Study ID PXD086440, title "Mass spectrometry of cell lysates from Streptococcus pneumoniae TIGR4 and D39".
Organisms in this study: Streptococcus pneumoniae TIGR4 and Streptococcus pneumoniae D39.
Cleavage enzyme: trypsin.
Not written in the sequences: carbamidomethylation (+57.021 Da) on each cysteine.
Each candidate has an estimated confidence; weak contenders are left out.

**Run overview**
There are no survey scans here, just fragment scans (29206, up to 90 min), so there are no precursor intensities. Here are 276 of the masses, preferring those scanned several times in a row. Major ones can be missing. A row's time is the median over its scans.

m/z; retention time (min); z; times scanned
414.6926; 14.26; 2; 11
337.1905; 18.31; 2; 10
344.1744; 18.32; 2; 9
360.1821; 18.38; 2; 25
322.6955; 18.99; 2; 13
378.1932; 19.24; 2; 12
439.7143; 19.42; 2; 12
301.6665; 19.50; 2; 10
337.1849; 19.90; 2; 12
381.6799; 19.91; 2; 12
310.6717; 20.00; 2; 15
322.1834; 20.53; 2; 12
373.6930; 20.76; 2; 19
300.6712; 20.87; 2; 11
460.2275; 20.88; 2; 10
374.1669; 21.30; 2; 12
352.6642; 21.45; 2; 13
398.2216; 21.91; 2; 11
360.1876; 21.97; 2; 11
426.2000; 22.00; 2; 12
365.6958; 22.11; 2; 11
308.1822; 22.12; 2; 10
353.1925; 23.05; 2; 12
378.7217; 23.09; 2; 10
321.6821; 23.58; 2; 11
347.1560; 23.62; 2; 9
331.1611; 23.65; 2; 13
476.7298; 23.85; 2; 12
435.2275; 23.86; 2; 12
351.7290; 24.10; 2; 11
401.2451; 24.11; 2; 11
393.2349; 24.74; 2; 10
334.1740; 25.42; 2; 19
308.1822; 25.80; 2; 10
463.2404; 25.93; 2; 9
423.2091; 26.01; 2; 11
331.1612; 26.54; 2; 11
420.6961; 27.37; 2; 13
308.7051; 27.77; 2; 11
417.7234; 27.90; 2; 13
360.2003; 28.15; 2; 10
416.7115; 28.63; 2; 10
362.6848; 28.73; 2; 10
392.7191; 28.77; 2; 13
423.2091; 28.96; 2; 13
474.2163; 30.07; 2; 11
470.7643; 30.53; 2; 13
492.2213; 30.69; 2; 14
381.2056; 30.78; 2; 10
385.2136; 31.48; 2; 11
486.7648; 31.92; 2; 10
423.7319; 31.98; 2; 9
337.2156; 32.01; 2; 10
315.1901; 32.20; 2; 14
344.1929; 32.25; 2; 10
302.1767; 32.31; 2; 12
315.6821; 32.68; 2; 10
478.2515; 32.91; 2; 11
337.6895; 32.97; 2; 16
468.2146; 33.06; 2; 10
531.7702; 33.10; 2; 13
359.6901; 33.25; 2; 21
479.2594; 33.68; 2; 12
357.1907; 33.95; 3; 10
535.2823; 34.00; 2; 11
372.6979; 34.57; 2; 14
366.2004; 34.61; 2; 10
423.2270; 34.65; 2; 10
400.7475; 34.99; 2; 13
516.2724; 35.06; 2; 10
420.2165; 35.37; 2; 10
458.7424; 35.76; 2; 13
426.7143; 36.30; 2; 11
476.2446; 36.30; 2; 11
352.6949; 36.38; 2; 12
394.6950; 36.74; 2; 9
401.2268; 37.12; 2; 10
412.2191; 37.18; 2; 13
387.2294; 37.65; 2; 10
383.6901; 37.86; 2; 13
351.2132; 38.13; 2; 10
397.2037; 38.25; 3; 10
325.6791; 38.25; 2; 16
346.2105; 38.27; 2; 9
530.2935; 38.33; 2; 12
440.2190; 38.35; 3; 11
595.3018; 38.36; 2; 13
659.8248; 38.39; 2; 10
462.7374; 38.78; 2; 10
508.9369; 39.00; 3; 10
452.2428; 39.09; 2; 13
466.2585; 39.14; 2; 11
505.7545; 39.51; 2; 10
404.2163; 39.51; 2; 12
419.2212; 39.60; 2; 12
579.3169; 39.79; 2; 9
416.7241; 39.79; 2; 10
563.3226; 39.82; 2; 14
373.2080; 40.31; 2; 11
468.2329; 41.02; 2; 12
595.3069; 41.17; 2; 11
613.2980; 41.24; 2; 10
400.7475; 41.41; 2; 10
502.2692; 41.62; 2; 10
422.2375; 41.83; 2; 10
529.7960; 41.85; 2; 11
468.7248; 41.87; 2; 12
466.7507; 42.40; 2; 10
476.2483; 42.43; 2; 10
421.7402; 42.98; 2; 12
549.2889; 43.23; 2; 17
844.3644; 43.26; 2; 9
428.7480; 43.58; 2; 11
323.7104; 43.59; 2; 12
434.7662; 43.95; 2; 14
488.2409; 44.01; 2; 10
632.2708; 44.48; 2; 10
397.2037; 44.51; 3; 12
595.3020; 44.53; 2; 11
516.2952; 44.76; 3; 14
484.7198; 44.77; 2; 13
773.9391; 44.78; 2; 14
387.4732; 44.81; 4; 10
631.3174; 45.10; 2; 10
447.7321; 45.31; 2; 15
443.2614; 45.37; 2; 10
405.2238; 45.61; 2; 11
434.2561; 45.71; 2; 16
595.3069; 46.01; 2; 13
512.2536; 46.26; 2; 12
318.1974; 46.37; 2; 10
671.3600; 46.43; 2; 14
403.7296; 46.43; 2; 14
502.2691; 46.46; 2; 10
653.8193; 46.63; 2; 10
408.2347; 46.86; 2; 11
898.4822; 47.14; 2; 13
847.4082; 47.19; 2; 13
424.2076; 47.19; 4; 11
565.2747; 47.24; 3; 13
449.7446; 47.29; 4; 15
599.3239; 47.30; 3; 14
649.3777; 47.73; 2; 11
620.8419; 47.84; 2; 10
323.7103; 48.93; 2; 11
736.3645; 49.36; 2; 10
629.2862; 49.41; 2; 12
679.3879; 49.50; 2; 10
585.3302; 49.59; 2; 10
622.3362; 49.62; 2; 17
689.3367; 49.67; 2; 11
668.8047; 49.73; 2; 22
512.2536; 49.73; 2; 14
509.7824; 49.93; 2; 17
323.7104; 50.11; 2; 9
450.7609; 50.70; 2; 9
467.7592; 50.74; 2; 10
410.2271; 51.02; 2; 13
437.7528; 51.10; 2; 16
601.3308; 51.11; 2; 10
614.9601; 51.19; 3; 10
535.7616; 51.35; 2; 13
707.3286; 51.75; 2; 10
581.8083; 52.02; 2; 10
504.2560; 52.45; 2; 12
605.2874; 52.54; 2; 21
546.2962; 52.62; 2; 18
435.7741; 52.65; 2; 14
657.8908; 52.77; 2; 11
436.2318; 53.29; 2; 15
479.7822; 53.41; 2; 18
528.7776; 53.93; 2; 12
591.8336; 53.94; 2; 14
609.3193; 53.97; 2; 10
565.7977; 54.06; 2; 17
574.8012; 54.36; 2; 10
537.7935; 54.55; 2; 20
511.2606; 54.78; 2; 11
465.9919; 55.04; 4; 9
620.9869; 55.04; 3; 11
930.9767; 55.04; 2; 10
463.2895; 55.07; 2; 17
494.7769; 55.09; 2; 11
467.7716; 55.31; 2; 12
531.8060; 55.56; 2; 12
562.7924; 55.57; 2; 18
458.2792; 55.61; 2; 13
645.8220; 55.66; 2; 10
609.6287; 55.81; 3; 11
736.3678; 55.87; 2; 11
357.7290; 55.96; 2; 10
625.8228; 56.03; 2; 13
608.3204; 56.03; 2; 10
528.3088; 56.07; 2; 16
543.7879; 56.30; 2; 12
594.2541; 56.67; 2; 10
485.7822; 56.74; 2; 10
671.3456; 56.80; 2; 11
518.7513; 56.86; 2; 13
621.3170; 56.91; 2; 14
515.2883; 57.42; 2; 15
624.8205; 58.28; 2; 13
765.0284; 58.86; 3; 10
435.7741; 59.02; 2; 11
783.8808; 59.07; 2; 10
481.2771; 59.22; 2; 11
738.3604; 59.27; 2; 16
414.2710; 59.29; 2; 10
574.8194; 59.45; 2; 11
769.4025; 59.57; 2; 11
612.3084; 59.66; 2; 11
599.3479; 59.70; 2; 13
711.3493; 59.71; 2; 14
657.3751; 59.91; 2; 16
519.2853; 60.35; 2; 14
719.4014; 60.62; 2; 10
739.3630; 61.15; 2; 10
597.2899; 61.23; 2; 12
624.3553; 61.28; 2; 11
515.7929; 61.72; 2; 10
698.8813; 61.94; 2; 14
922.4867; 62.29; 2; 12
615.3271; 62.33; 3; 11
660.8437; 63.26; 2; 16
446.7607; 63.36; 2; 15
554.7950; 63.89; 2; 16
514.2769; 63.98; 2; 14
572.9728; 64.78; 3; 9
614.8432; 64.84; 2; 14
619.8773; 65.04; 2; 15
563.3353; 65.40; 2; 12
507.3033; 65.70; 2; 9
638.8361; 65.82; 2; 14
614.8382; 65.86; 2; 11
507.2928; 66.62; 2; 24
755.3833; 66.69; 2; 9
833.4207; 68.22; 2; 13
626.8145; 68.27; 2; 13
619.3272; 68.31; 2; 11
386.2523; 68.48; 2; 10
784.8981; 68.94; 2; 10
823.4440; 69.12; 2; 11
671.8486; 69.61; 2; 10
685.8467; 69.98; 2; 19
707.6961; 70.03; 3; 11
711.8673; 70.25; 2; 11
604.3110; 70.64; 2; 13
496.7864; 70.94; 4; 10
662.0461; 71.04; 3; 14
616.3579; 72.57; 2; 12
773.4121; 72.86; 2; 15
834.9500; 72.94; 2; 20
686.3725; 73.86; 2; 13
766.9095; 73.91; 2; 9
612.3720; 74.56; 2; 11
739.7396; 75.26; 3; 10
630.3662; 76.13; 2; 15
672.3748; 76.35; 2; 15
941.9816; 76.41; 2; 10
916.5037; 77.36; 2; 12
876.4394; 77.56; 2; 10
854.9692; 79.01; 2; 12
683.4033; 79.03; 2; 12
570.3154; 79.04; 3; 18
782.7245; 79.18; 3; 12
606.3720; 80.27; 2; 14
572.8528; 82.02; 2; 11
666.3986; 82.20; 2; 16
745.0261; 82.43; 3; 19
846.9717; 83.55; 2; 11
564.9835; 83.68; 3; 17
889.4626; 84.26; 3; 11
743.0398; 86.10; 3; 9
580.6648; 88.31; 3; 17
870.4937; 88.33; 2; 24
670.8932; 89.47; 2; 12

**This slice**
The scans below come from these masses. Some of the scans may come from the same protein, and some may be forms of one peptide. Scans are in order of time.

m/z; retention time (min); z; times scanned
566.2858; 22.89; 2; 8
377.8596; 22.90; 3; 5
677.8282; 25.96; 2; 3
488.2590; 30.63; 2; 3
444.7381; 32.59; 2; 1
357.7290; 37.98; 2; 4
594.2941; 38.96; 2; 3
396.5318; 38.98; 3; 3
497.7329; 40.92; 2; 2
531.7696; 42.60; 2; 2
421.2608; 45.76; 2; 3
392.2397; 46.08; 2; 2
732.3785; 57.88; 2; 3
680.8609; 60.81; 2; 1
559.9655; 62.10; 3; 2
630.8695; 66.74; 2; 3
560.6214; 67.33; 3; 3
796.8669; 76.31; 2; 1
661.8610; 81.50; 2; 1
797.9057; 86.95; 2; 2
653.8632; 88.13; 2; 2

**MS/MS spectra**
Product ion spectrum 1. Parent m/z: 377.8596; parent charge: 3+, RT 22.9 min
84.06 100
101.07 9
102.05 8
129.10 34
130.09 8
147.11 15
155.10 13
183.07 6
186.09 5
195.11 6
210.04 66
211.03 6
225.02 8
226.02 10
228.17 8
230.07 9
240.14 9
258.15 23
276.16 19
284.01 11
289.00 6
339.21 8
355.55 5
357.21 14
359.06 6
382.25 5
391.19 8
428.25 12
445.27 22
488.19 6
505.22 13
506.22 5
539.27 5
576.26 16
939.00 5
Putative peptide: KVEAQANDEK (almost certain)
From: Small ribosomal subunit protein uS19 (rpsS, Q04MN2)
Fragment matches: 147.11 [y1]; 276.16 [y2]; 391.19 [y3]; 505.22 [y4]; 576.26 [y5]; 228.17 [b2]; 357.21 [b3]; 428.25 [b4]; 130.09 [y1-NH3]; 258.15 [y2-H2O]; 488.19 [y4-NH3]; 339.21 [b3-H2O]; 101.07 [imm Q]; 102.05 [imm E]

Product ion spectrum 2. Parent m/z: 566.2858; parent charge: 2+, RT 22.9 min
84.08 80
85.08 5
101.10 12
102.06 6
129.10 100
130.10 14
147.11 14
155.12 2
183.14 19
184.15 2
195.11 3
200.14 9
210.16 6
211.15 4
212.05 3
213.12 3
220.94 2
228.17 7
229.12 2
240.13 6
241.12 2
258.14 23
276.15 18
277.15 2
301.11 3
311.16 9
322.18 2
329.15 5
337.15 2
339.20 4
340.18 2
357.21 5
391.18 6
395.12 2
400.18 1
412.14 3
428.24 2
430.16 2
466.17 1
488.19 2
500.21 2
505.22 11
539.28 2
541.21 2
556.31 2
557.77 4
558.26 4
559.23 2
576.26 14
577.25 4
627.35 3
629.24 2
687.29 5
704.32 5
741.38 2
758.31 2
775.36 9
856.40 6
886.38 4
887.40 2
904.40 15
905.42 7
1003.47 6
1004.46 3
The same neutral mass as scan 1, in a different charge state and at about the same time. Shared peaks include that scan's b2, b3, y1, y2, y3, y4 and y5.
Putative peptide: KVEAQANDEK (almost certain)
From: Small ribosomal subunit protein uS19 (rpsS, Q04MN2)
Fragment matches: 147.11 [y1]; 276.15 [y2]; 391.18 [y3]; 505.22 [y4]; 576.26 [y5]; 704.32 [y6]; 775.36 [y7]; 904.40 [y8]; 1003.47 [y9]; 228.17 [b2]; 357.21 [b3]; 556.31 [b5]; 627.35 [b6]; 741.38 [b7]; 856.40 [b8]; 129.10 [y1-H2O]; 258.14 [y2-H2O]; 488.19 [y4-NH3]; 558.26 [y5-H2O]; 559.23 [y5-NH3]; 687.29 [y6-NH3]; 886.38 [y8-H2O]; 210.16 [b2-H2O]; 211.15 [b2-NH3]; 339.20 [b3-H2O]; 340.18 [b3-NH3]; 539.28 [b5-NH3]; 557.77 [prec-NH3++]; 301.11 [int AND]; 329.15 [int EAQ]; 430.16 [int ANDE]; 84.08 [imm K-NH3]

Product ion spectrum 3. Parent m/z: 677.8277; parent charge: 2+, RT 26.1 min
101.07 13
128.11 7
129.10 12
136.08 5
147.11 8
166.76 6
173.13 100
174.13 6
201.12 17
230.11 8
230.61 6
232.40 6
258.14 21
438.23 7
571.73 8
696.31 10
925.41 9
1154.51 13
Putative peptide: TVGATTQEEYQK (almost certain)
From: ATP-dependent Clp protease, ATP-binding subunit (SP_2194, A0A0H2USJ7)
Fragment matches: 147.11 [y1]; 438.23 [y3]; 696.31 [y5]; 925.41 [y7]; 1154.51 [y10]; 201.12 [b2]; 258.14 [b3]; 129.10 [y1-H2O]; 173.13 [a2]; 230.11 [int TQ]; 101.07 [imm Q]; 136.08 [imm Y]

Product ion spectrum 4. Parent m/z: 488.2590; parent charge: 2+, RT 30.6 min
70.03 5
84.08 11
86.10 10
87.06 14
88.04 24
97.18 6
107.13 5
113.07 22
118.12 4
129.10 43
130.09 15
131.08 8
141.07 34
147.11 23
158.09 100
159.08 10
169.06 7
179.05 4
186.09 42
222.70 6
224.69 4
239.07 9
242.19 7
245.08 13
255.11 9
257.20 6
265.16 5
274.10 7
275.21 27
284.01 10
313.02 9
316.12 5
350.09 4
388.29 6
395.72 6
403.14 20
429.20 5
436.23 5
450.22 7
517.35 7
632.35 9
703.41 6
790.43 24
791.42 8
Putative peptide: NASADEIKK (almost certain)
From: Chaperone protein DnaJ (dnaJ, P95830)
Fragment matches: 147.11 [y1]; 275.21 [y2]; 388.29 [y3]; 632.35 [y5]; 703.41 [y6]; 790.43 [y7]; 395.72 [y7++]; 186.09 [b2]; 129.10 [y1-H2O]; 130.09 [y1-NH3]; 257.20 [y2-H2O]; 169.06 [b2-NH3]; 255.11 [b3-H2O]; 87.06 [a1]; 158.09 [a2]; 131.08 [int AS-CO]; 141.07 [int AS-H2O]; 159.08 [int AS]; 242.19 [int IK]; 245.08 [int DE]; 274.10 [int SAD]; 316.12 [int ADE]; 429.20 [int ADEI]; 84.08 [imm K-NH3]; 86.10 [imm L/I]; 88.04 [imm D]

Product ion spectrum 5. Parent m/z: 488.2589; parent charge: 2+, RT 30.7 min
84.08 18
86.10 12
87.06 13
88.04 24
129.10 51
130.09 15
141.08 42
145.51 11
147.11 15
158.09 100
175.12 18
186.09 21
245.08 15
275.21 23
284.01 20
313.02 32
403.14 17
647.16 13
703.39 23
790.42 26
The same precursor as scan 4 and at about the same time. Recurring here: that scan's b2, y1, y2 and y7.
Putative peptide: NASADEIKK (almost certain)
From: Chaperone protein DnaJ (dnaJ, P95830)
Fragment matches: 147.11 [y1]; 275.21 [y2]; 703.39 [y6]; 790.42 [y7]; 186.09 [b2]; 129.10 [y1-H2O]; 130.09 [y1-NH3]; 87.06 [a1]; 158.09 [a2]; 84.08 [imm K-NH3]; 86.10 [imm L/I]; 88.04 [imm D]

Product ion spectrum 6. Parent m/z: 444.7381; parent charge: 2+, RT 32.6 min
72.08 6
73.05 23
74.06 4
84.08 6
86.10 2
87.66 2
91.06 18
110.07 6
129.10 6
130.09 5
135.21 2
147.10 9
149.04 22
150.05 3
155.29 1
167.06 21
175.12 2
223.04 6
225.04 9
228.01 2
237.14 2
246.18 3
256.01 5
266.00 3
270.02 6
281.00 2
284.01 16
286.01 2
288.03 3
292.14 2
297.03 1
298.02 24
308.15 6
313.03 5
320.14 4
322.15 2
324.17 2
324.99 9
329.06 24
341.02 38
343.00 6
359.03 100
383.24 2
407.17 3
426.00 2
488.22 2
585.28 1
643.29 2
Putative peptide: (pyro)-QAHSVHVK (highly likely)
From: Chaperone protein DnaJ (dnaJ, P95830)
Fragment matches: 246.18 [y2]; 383.24 [y3]; 320.14 [b3]; 407.17 [b4]; 643.29 [b6]; 322.15 [b6++]; 129.10 [y1-H2O]; 130.09 [y1-NH3]; 488.22 [b5-H2O]; 292.14 [a3]; 72.08 [imm V]; 84.08 [imm K-NH3]; 110.07 [imm H]

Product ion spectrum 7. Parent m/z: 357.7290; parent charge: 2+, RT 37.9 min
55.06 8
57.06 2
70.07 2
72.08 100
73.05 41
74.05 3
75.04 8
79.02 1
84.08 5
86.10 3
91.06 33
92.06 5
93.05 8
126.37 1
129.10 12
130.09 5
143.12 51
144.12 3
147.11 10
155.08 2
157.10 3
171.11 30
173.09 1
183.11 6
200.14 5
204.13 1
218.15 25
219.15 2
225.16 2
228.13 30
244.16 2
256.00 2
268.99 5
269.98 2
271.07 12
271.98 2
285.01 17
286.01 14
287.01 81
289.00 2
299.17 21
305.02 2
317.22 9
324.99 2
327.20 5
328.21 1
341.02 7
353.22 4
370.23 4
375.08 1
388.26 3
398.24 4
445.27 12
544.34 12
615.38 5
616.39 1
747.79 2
Putative peptide: VAVGAVAK (almost certain)
From: Chorismate synthase (aroC, Q04JX3)
Fragment matches: 147.11 [y1]; 218.15 [y2]; 317.22 [y3]; 388.26 [y4]; 445.27 [y5]; 544.34 [y6]; 615.38 [y7]; 171.11 [b2]; 327.20 [b4]; 398.24 [b5]; 129.10 [y1-H2O]; 130.09 [y1-NH3]; 200.14 [y2-H2O]; 143.12 [a2]; 157.10 [int VG]; 228.13 [int AVG]; 72.08 [imm V]; 84.08 [imm K-NH3]; 144.12 [a2 M+1]

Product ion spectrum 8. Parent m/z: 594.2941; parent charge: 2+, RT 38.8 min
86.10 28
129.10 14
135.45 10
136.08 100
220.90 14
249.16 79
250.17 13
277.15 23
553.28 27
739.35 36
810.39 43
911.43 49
Putative peptide: YLTAGESHGPR (highly likely)
From: Chorismate synthase (aroC, Q04JX3)
Fragment matches: 553.28 [y5]; 739.35 [y7]; 810.39 [y8]; 911.43 [y9]; 277.15 [b2]; 249.16 [a2]; 86.10 [imm L/I]; 136.08 [imm Y]

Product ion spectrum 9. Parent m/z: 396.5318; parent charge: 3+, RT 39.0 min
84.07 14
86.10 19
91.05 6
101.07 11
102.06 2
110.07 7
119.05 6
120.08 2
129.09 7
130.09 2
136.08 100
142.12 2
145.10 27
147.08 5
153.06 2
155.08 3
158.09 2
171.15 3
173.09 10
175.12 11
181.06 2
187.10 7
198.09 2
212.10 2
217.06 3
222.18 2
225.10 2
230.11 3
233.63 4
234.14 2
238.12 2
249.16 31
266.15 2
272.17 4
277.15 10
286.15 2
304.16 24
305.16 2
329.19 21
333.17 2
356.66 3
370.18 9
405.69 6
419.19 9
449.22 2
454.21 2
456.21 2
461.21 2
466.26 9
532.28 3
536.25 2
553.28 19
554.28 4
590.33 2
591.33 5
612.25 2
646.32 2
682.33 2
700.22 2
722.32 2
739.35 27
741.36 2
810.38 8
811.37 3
Same neutral mass as scan 8, at another charge and at about the same time. Recurring here: scan 8's y5, y7 and y8.
Putative peptide: YLTAGESHGPR (almost certain)
From: Chorismate synthase (aroC, Q04JX3)
Fragment matches: 175.12 [y1]; 272.17 [y2]; 329.19 [y3]; 466.26 [y4]; 233.63 [y4++]; 553.28 [y5]; 277.15 [y5++]; 682.33 [y6]; 739.35 [y7]; 370.18 [y7++]; 810.38 [y8]; 405.69 [y8++]; 722.32 [b7]; 158.09 [y1-NH3]; 536.25 [y5-NH3]; 249.16 [a2]; 145.10 [int TA-CO]; 155.08 [int GP]; 173.09 [int TA]; 212.10 [int TAG-H2O]; 225.10 [int SH]; 230.11 [int TAG]; 86.10 [imm L/I]; 102.06 [imm E]; 110.07 [imm H]; 136.08 [imm Y]

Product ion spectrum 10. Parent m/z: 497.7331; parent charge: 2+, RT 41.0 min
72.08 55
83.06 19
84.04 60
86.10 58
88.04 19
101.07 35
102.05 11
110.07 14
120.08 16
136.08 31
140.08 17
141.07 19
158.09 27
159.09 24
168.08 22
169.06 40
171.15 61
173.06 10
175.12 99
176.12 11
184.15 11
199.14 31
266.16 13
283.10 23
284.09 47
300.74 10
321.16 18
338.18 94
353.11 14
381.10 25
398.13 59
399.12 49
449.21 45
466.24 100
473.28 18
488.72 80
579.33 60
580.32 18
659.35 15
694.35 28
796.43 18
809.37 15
Putative peptide: QGDDLQYR (almost certain)
From: Chaperone protein DnaJ (dnaJ, P95830)
Fragment matches: 175.12 [y1]; 338.18 [y2]; 466.24 [y3]; 579.33 [y4]; 694.35 [y5]; 809.37 [y6]; 321.16 [y2-NH3]; 449.21 [y3-NH3]; 168.08 [b2-H2O]; 169.06 [b2-NH3]; 283.10 [b3-H2O]; 284.09 [b3-NH3]; 398.13 [b4-H2O]; 399.12 [b4-NH3]; 101.07 [a1]; 158.09 [a2]; 488.72 [prec-H2O++]; 173.06 [int GD]; 84.04 [imm Q-NH3]; 86.10 [imm L/I]; 88.04 [imm D]; 136.08 [imm Y]

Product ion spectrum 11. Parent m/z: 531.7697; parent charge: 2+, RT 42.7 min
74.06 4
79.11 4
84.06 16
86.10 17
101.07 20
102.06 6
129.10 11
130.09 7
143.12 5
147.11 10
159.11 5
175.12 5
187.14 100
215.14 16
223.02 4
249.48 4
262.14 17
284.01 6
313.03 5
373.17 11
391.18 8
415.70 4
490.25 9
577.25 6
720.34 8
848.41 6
Putative peptide: TLQTEVEDK (almost certain)
From: ATP-dependent Clp protease, ATP-binding subunit (SP_2194, A0A0H2USJ7)
Fragment matches: 147.11 [y1]; 262.14 [y2]; 391.18 [y3]; 490.25 [y4]; 720.34 [y6]; 848.41 [y7]; 215.14 [b2]; 129.10 [y1-H2O]; 130.09 [y1-NH3]; 373.17 [y3-H2O]; 415.70 [y7-H2O++]; 74.06 [a1]; 187.14 [a2]; 86.10 [imm L/I]; 101.07 [imm Q]; 102.06 [imm E]

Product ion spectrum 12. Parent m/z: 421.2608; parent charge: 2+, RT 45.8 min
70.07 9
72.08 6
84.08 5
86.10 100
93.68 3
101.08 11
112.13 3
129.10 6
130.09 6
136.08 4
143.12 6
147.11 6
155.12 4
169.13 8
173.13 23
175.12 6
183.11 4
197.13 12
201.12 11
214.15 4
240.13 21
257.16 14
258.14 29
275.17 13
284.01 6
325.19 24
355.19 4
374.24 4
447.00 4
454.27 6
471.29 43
Putative peptide: LSGIPVQK (almost certain)
From: ATP-dependent Clp protease, ATP-binding subunit (SP_2194, A0A0H2USJ7)
Fragment matches: 147.11 [y1]; 275.17 [y2]; 374.24 [y3]; 471.29 [y4]; 201.12 [b2]; 258.14 [b3]; 129.10 [y1-H2O]; 130.09 [y1-NH3]; 257.16 [y2-H2O]; 454.27 [y4-NH3]; 183.11 [b2-H2O]; 240.13 [b3-H2O]; 173.13 [a2]; 169.13 [int PV-CO]; 197.13 [int PV]; 325.19 [int PVQ]; 70.07 [imm P]; 72.08 [imm V]; 84.08 [imm K-NH3]; 86.10 [imm L/I]

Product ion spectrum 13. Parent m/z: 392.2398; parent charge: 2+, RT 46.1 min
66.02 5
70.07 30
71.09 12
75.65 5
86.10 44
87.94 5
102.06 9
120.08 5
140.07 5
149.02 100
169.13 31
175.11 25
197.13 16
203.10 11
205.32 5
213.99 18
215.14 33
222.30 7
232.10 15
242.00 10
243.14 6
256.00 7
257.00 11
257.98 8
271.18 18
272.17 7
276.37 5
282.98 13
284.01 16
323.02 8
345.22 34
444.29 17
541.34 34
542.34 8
Putative peptide: LEPVIGR (highly likely)
From: ATP-dependent Clp protease, ATP-binding subunit (SP_2194, A0A0H2USJ7)
Fragment matches: 345.22 [y3]; 541.34 [y5]; 271.18 [y5++]; 243.14 [b2]; 215.14 [a2]; 70.07 [imm P]; 86.10 [imm L/I]; 102.06 [imm E]

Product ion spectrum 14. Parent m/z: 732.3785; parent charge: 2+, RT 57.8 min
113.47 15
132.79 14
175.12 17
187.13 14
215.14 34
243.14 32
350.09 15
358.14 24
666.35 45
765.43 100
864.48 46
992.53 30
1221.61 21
Putative peptide: IENDQVVFTSGVR (almost certain)
From: Chorismate synthase (aroC, Q04JX3)
Fragment matches: 175.12 [y1]; 666.35 [y6]; 765.43 [y7]; 864.48 [y8]; 992.53 [y9]; 1221.61 [y11]; 243.14 [b2]; 215.14 [a2]

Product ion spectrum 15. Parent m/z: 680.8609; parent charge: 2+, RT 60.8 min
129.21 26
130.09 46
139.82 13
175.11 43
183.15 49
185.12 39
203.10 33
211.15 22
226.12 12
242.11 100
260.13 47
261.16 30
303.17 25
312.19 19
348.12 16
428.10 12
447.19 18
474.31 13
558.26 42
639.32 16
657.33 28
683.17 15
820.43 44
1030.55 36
Putative peptide: TTGAPITMDVINK (highly likely)
From: Chorismate synthase (aroC, Q04JX3)
Fragment matches: 261.16 [y2]; 820.43 [y7]; 203.10 [b2]; 260.13 [b3]; 130.09 [y1-NH3]; 242.11 [b3-H2O]; 175.11 [a2]; 183.15 [int PI-CO]; 211.15 [int PI]; 226.12 [int GAP]; 558.26 [int PITMD]; 657.33 [int PITMDV]

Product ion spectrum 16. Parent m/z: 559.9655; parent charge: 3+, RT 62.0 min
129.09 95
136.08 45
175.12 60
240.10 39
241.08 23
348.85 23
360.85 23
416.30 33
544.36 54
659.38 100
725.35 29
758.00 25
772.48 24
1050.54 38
Putative peptide: EQEIKDYIDQIKR (almost certain)
From: Chorismate synthase (aroC, Q04JX3)
Fragment matches: 175.12 [y1]; 416.30 [y3]; 544.36 [y4]; 659.38 [y5]; 772.48 [y6]; 1050.54 [y8]; 240.10 [b2-H2O]; 241.08 [b2-NH3]; 725.35 [b6-H2O]; 136.08 [imm Y]

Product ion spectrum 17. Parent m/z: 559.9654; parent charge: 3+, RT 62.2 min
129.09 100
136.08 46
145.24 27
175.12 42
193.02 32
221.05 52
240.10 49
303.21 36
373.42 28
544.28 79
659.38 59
Putative peptide: EQEIKDYIDQIKR (highly likely)
From: Chorismate synthase (aroC, Q04JX3)
Fragment matches: 175.12 [y1]; 303.21 [y2]; 659.38 [y5]; 240.10 [b2-H2O]; 136.08 [imm Y]

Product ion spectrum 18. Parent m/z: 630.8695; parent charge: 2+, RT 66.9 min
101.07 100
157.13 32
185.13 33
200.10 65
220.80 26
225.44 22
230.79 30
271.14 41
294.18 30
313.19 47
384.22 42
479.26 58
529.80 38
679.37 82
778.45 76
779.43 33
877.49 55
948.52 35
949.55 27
Putative peptide: LAQAVVSINAFK (almost certain)
From: Chorismate synthase (aroC, Q04JX3)
Fragment matches: 294.18 [y2]; 479.26 [y4]; 679.37 [y6]; 778.45 [y7]; 185.13 [b2]; 313.19 [b3]; 384.22 [b4]; 529.80 [y10-H2O++]; 949.55 [b10-H2O]; 157.13 [a2]; 200.10 [int AQ]; 271.14 [int AQA]; 101.07 [imm Q]

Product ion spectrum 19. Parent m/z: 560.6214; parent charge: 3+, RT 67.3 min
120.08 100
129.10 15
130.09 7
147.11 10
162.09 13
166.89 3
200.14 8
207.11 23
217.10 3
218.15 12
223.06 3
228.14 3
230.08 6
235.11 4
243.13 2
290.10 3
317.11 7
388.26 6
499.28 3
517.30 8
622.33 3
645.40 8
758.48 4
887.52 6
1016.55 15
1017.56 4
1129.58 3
Putative peptide: FSSDNLEELKEAVAK (almost certain)
From: Chorismate synthase (aroC, Q04JX3)
Fragment matches: 147.11 [y1]; 218.15 [y2]; 388.26 [y4]; 517.30 [y5]; 645.40 [y6]; 758.48 [y7]; 887.52 [y8]; 1016.55 [y9]; 235.11 [b2]; 129.10 [y1-H2O]; 130.09 [y1-NH3]; 200.14 [y2-H2O]; 499.28 [y5-H2O]; 217.10 [b2-H2O]; 207.11 [a2]; 228.14 [int NL]; 230.08 [int DN]; 243.13 [int LE]; 290.10 [int SSD]; 120.08 [imm F]

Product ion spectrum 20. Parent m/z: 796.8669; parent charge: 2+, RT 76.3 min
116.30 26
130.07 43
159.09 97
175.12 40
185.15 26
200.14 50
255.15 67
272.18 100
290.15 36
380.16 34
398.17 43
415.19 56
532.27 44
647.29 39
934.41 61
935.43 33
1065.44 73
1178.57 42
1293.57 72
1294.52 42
Putative peptide: WLDIMSAEDIEDR (almost certain)
From: Chorismate synthase (aroC, Q04JX3)
Fragment matches: 175.12 [y1]; 290.15 [y2]; 532.27 [y4]; 647.29 [y5]; 934.41 [y8]; 1065.44 [y9]; 1293.57 [y11]; 415.19 [b3]; 380.16 [y6-NH3++]; 272.18 [a2]; 159.09 [imm W]

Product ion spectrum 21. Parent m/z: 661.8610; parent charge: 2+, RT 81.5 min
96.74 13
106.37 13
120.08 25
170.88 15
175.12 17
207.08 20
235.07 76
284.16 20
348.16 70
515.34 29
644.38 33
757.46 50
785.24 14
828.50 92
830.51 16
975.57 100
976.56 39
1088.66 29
Putative peptide: M(ox)SLFALEQVLR (more likely than not); alternatively M(ox)SIFALEQVLR (less likely)
From: Ribosomal protein L11 methyltransferase (prmA, Q04J12)
Fragment matches (top candidate): 175.12 [y1]; 515.34 [y4]; 644.38 [y5]; 757.46 [y6]; 828.50 [y7]; 975.57 [y8]; 1088.66 [y9]; 235.07 [b2]; 348.16 [b3]; 284.16 [b3-CH4SO]; 207.08 [a2]; 120.08 [imm F]

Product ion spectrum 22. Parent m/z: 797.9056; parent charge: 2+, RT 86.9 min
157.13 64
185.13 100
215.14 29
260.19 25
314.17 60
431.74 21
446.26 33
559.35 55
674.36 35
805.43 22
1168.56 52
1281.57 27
Putative peptide: LAELTDFMDLGELK (almost certain)
From: a variant or close relative of Ribosomal protein L11 methyltransferase (prmA, Q04J12)
Fragment matches: 260.19 [y2]; 446.26 [y4]; 559.35 [y5]; 674.36 [y6]; 1168.56 [y10]; 185.13 [b2]; 314.17 [b3]; 157.13 [a2]; 215.14 [int LT]

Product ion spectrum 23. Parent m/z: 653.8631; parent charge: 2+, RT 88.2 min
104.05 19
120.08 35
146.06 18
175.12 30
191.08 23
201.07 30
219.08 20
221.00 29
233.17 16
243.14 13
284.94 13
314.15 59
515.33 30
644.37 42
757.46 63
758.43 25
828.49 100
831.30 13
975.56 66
Putative peptide: MSLFALEQVLR (more likely than not); alternatively MSIFALEQVLR (less likely)
From: Ribosomal protein L11 methyltransferase (prmA, Q04J12)
Fragment matches (top candidate): 175.12 [y1]; 515.33 [y4]; 644.37 [y5]; 757.46 [y6]; 828.49 [y7]; 975.56 [y8]; 219.08 [b2]; 201.07 [b2-H2O]; 314.15 [b3-H2O]; 191.08 [a2]; 104.05 [imm M]; 120.08 [imm F]

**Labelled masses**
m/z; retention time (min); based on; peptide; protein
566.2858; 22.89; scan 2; KVEAQANDEK; rpsS
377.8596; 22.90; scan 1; KVEAQANDEK; rpsS
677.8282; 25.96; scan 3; TVGATTQEEYQK; ATP-dependent Clp protease, ATP-binding subunit (A0A0H2USJ7)
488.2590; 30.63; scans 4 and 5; NASADEIKK; dnaJ
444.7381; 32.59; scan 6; (pyro)-QAHSVHVK; dnaJ
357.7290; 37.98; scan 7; VAVGAVAK; aroC
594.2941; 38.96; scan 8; YLTAGESHGPR; aroC
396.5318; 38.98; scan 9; YLTAGESHGPR; aroC
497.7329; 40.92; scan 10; QGDDLQYR; dnaJ
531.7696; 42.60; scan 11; TLQTEVEDK; ATP-dependent Clp protease, ATP-binding subunit (A0A0H2USJ7)
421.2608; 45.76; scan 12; LSGIPVQK; ATP-dependent Clp protease, ATP-binding subunit (A0A0H2USJ7)
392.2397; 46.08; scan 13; LEPVIGR; ATP-dependent Clp protease, ATP-binding subunit (A0A0H2USJ7)
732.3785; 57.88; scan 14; IENDQVVFTSGVR; aroC
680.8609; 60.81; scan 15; TTGAPITMDVINK; aroC
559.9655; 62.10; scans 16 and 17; EQEIKDYIDQIKR; aroC
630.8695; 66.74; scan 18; LAQAVVSINAFK; aroC
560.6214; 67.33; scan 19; FSSDNLEELKEAVAK; aroC
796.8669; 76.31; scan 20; WLDIMSAEDIEDR; aroC
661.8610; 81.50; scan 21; M(ox)SLFALEQVLR (I or L uncertain); prmA
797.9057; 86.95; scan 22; LAELTDFMDLGELK; a variant or close relative of prmA
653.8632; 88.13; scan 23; MSLFALEQVLR (I or L uncertain); prmA

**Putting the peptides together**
- Scans 3, 11, 12 and 13: 4 peptides of ATP-dependent Clp protease, ATP-binding subunit (SP_2194, A0A0H2USJ7). These scans cover residues 205-211, 338-349, 487-494 and 772-780 of its 810 residues.
- Scans 4, 5, 6 and 10: 3 peptides of Chaperone protein DnaJ (dnaJ, P95830). These scans cover residues 15-23, 117-124 and 216-223 of its 378 residues.
- Scans 7, 8, 9, 14, 15, 16, 17, 18, 19 and 20: 8 peptides of Chorismate synthase (aroC, Q04JX3). These scans cover residues 3-13, 51-63, 67-79, 84-96, 140-147, 197-209, 243-254 and 366-380 of its 388 residues.
- Scans 21, 22 and 23: 2 peptides of Ribosomal protein L11 methyltransferase (prmA, Q04J12) or of its close relatives.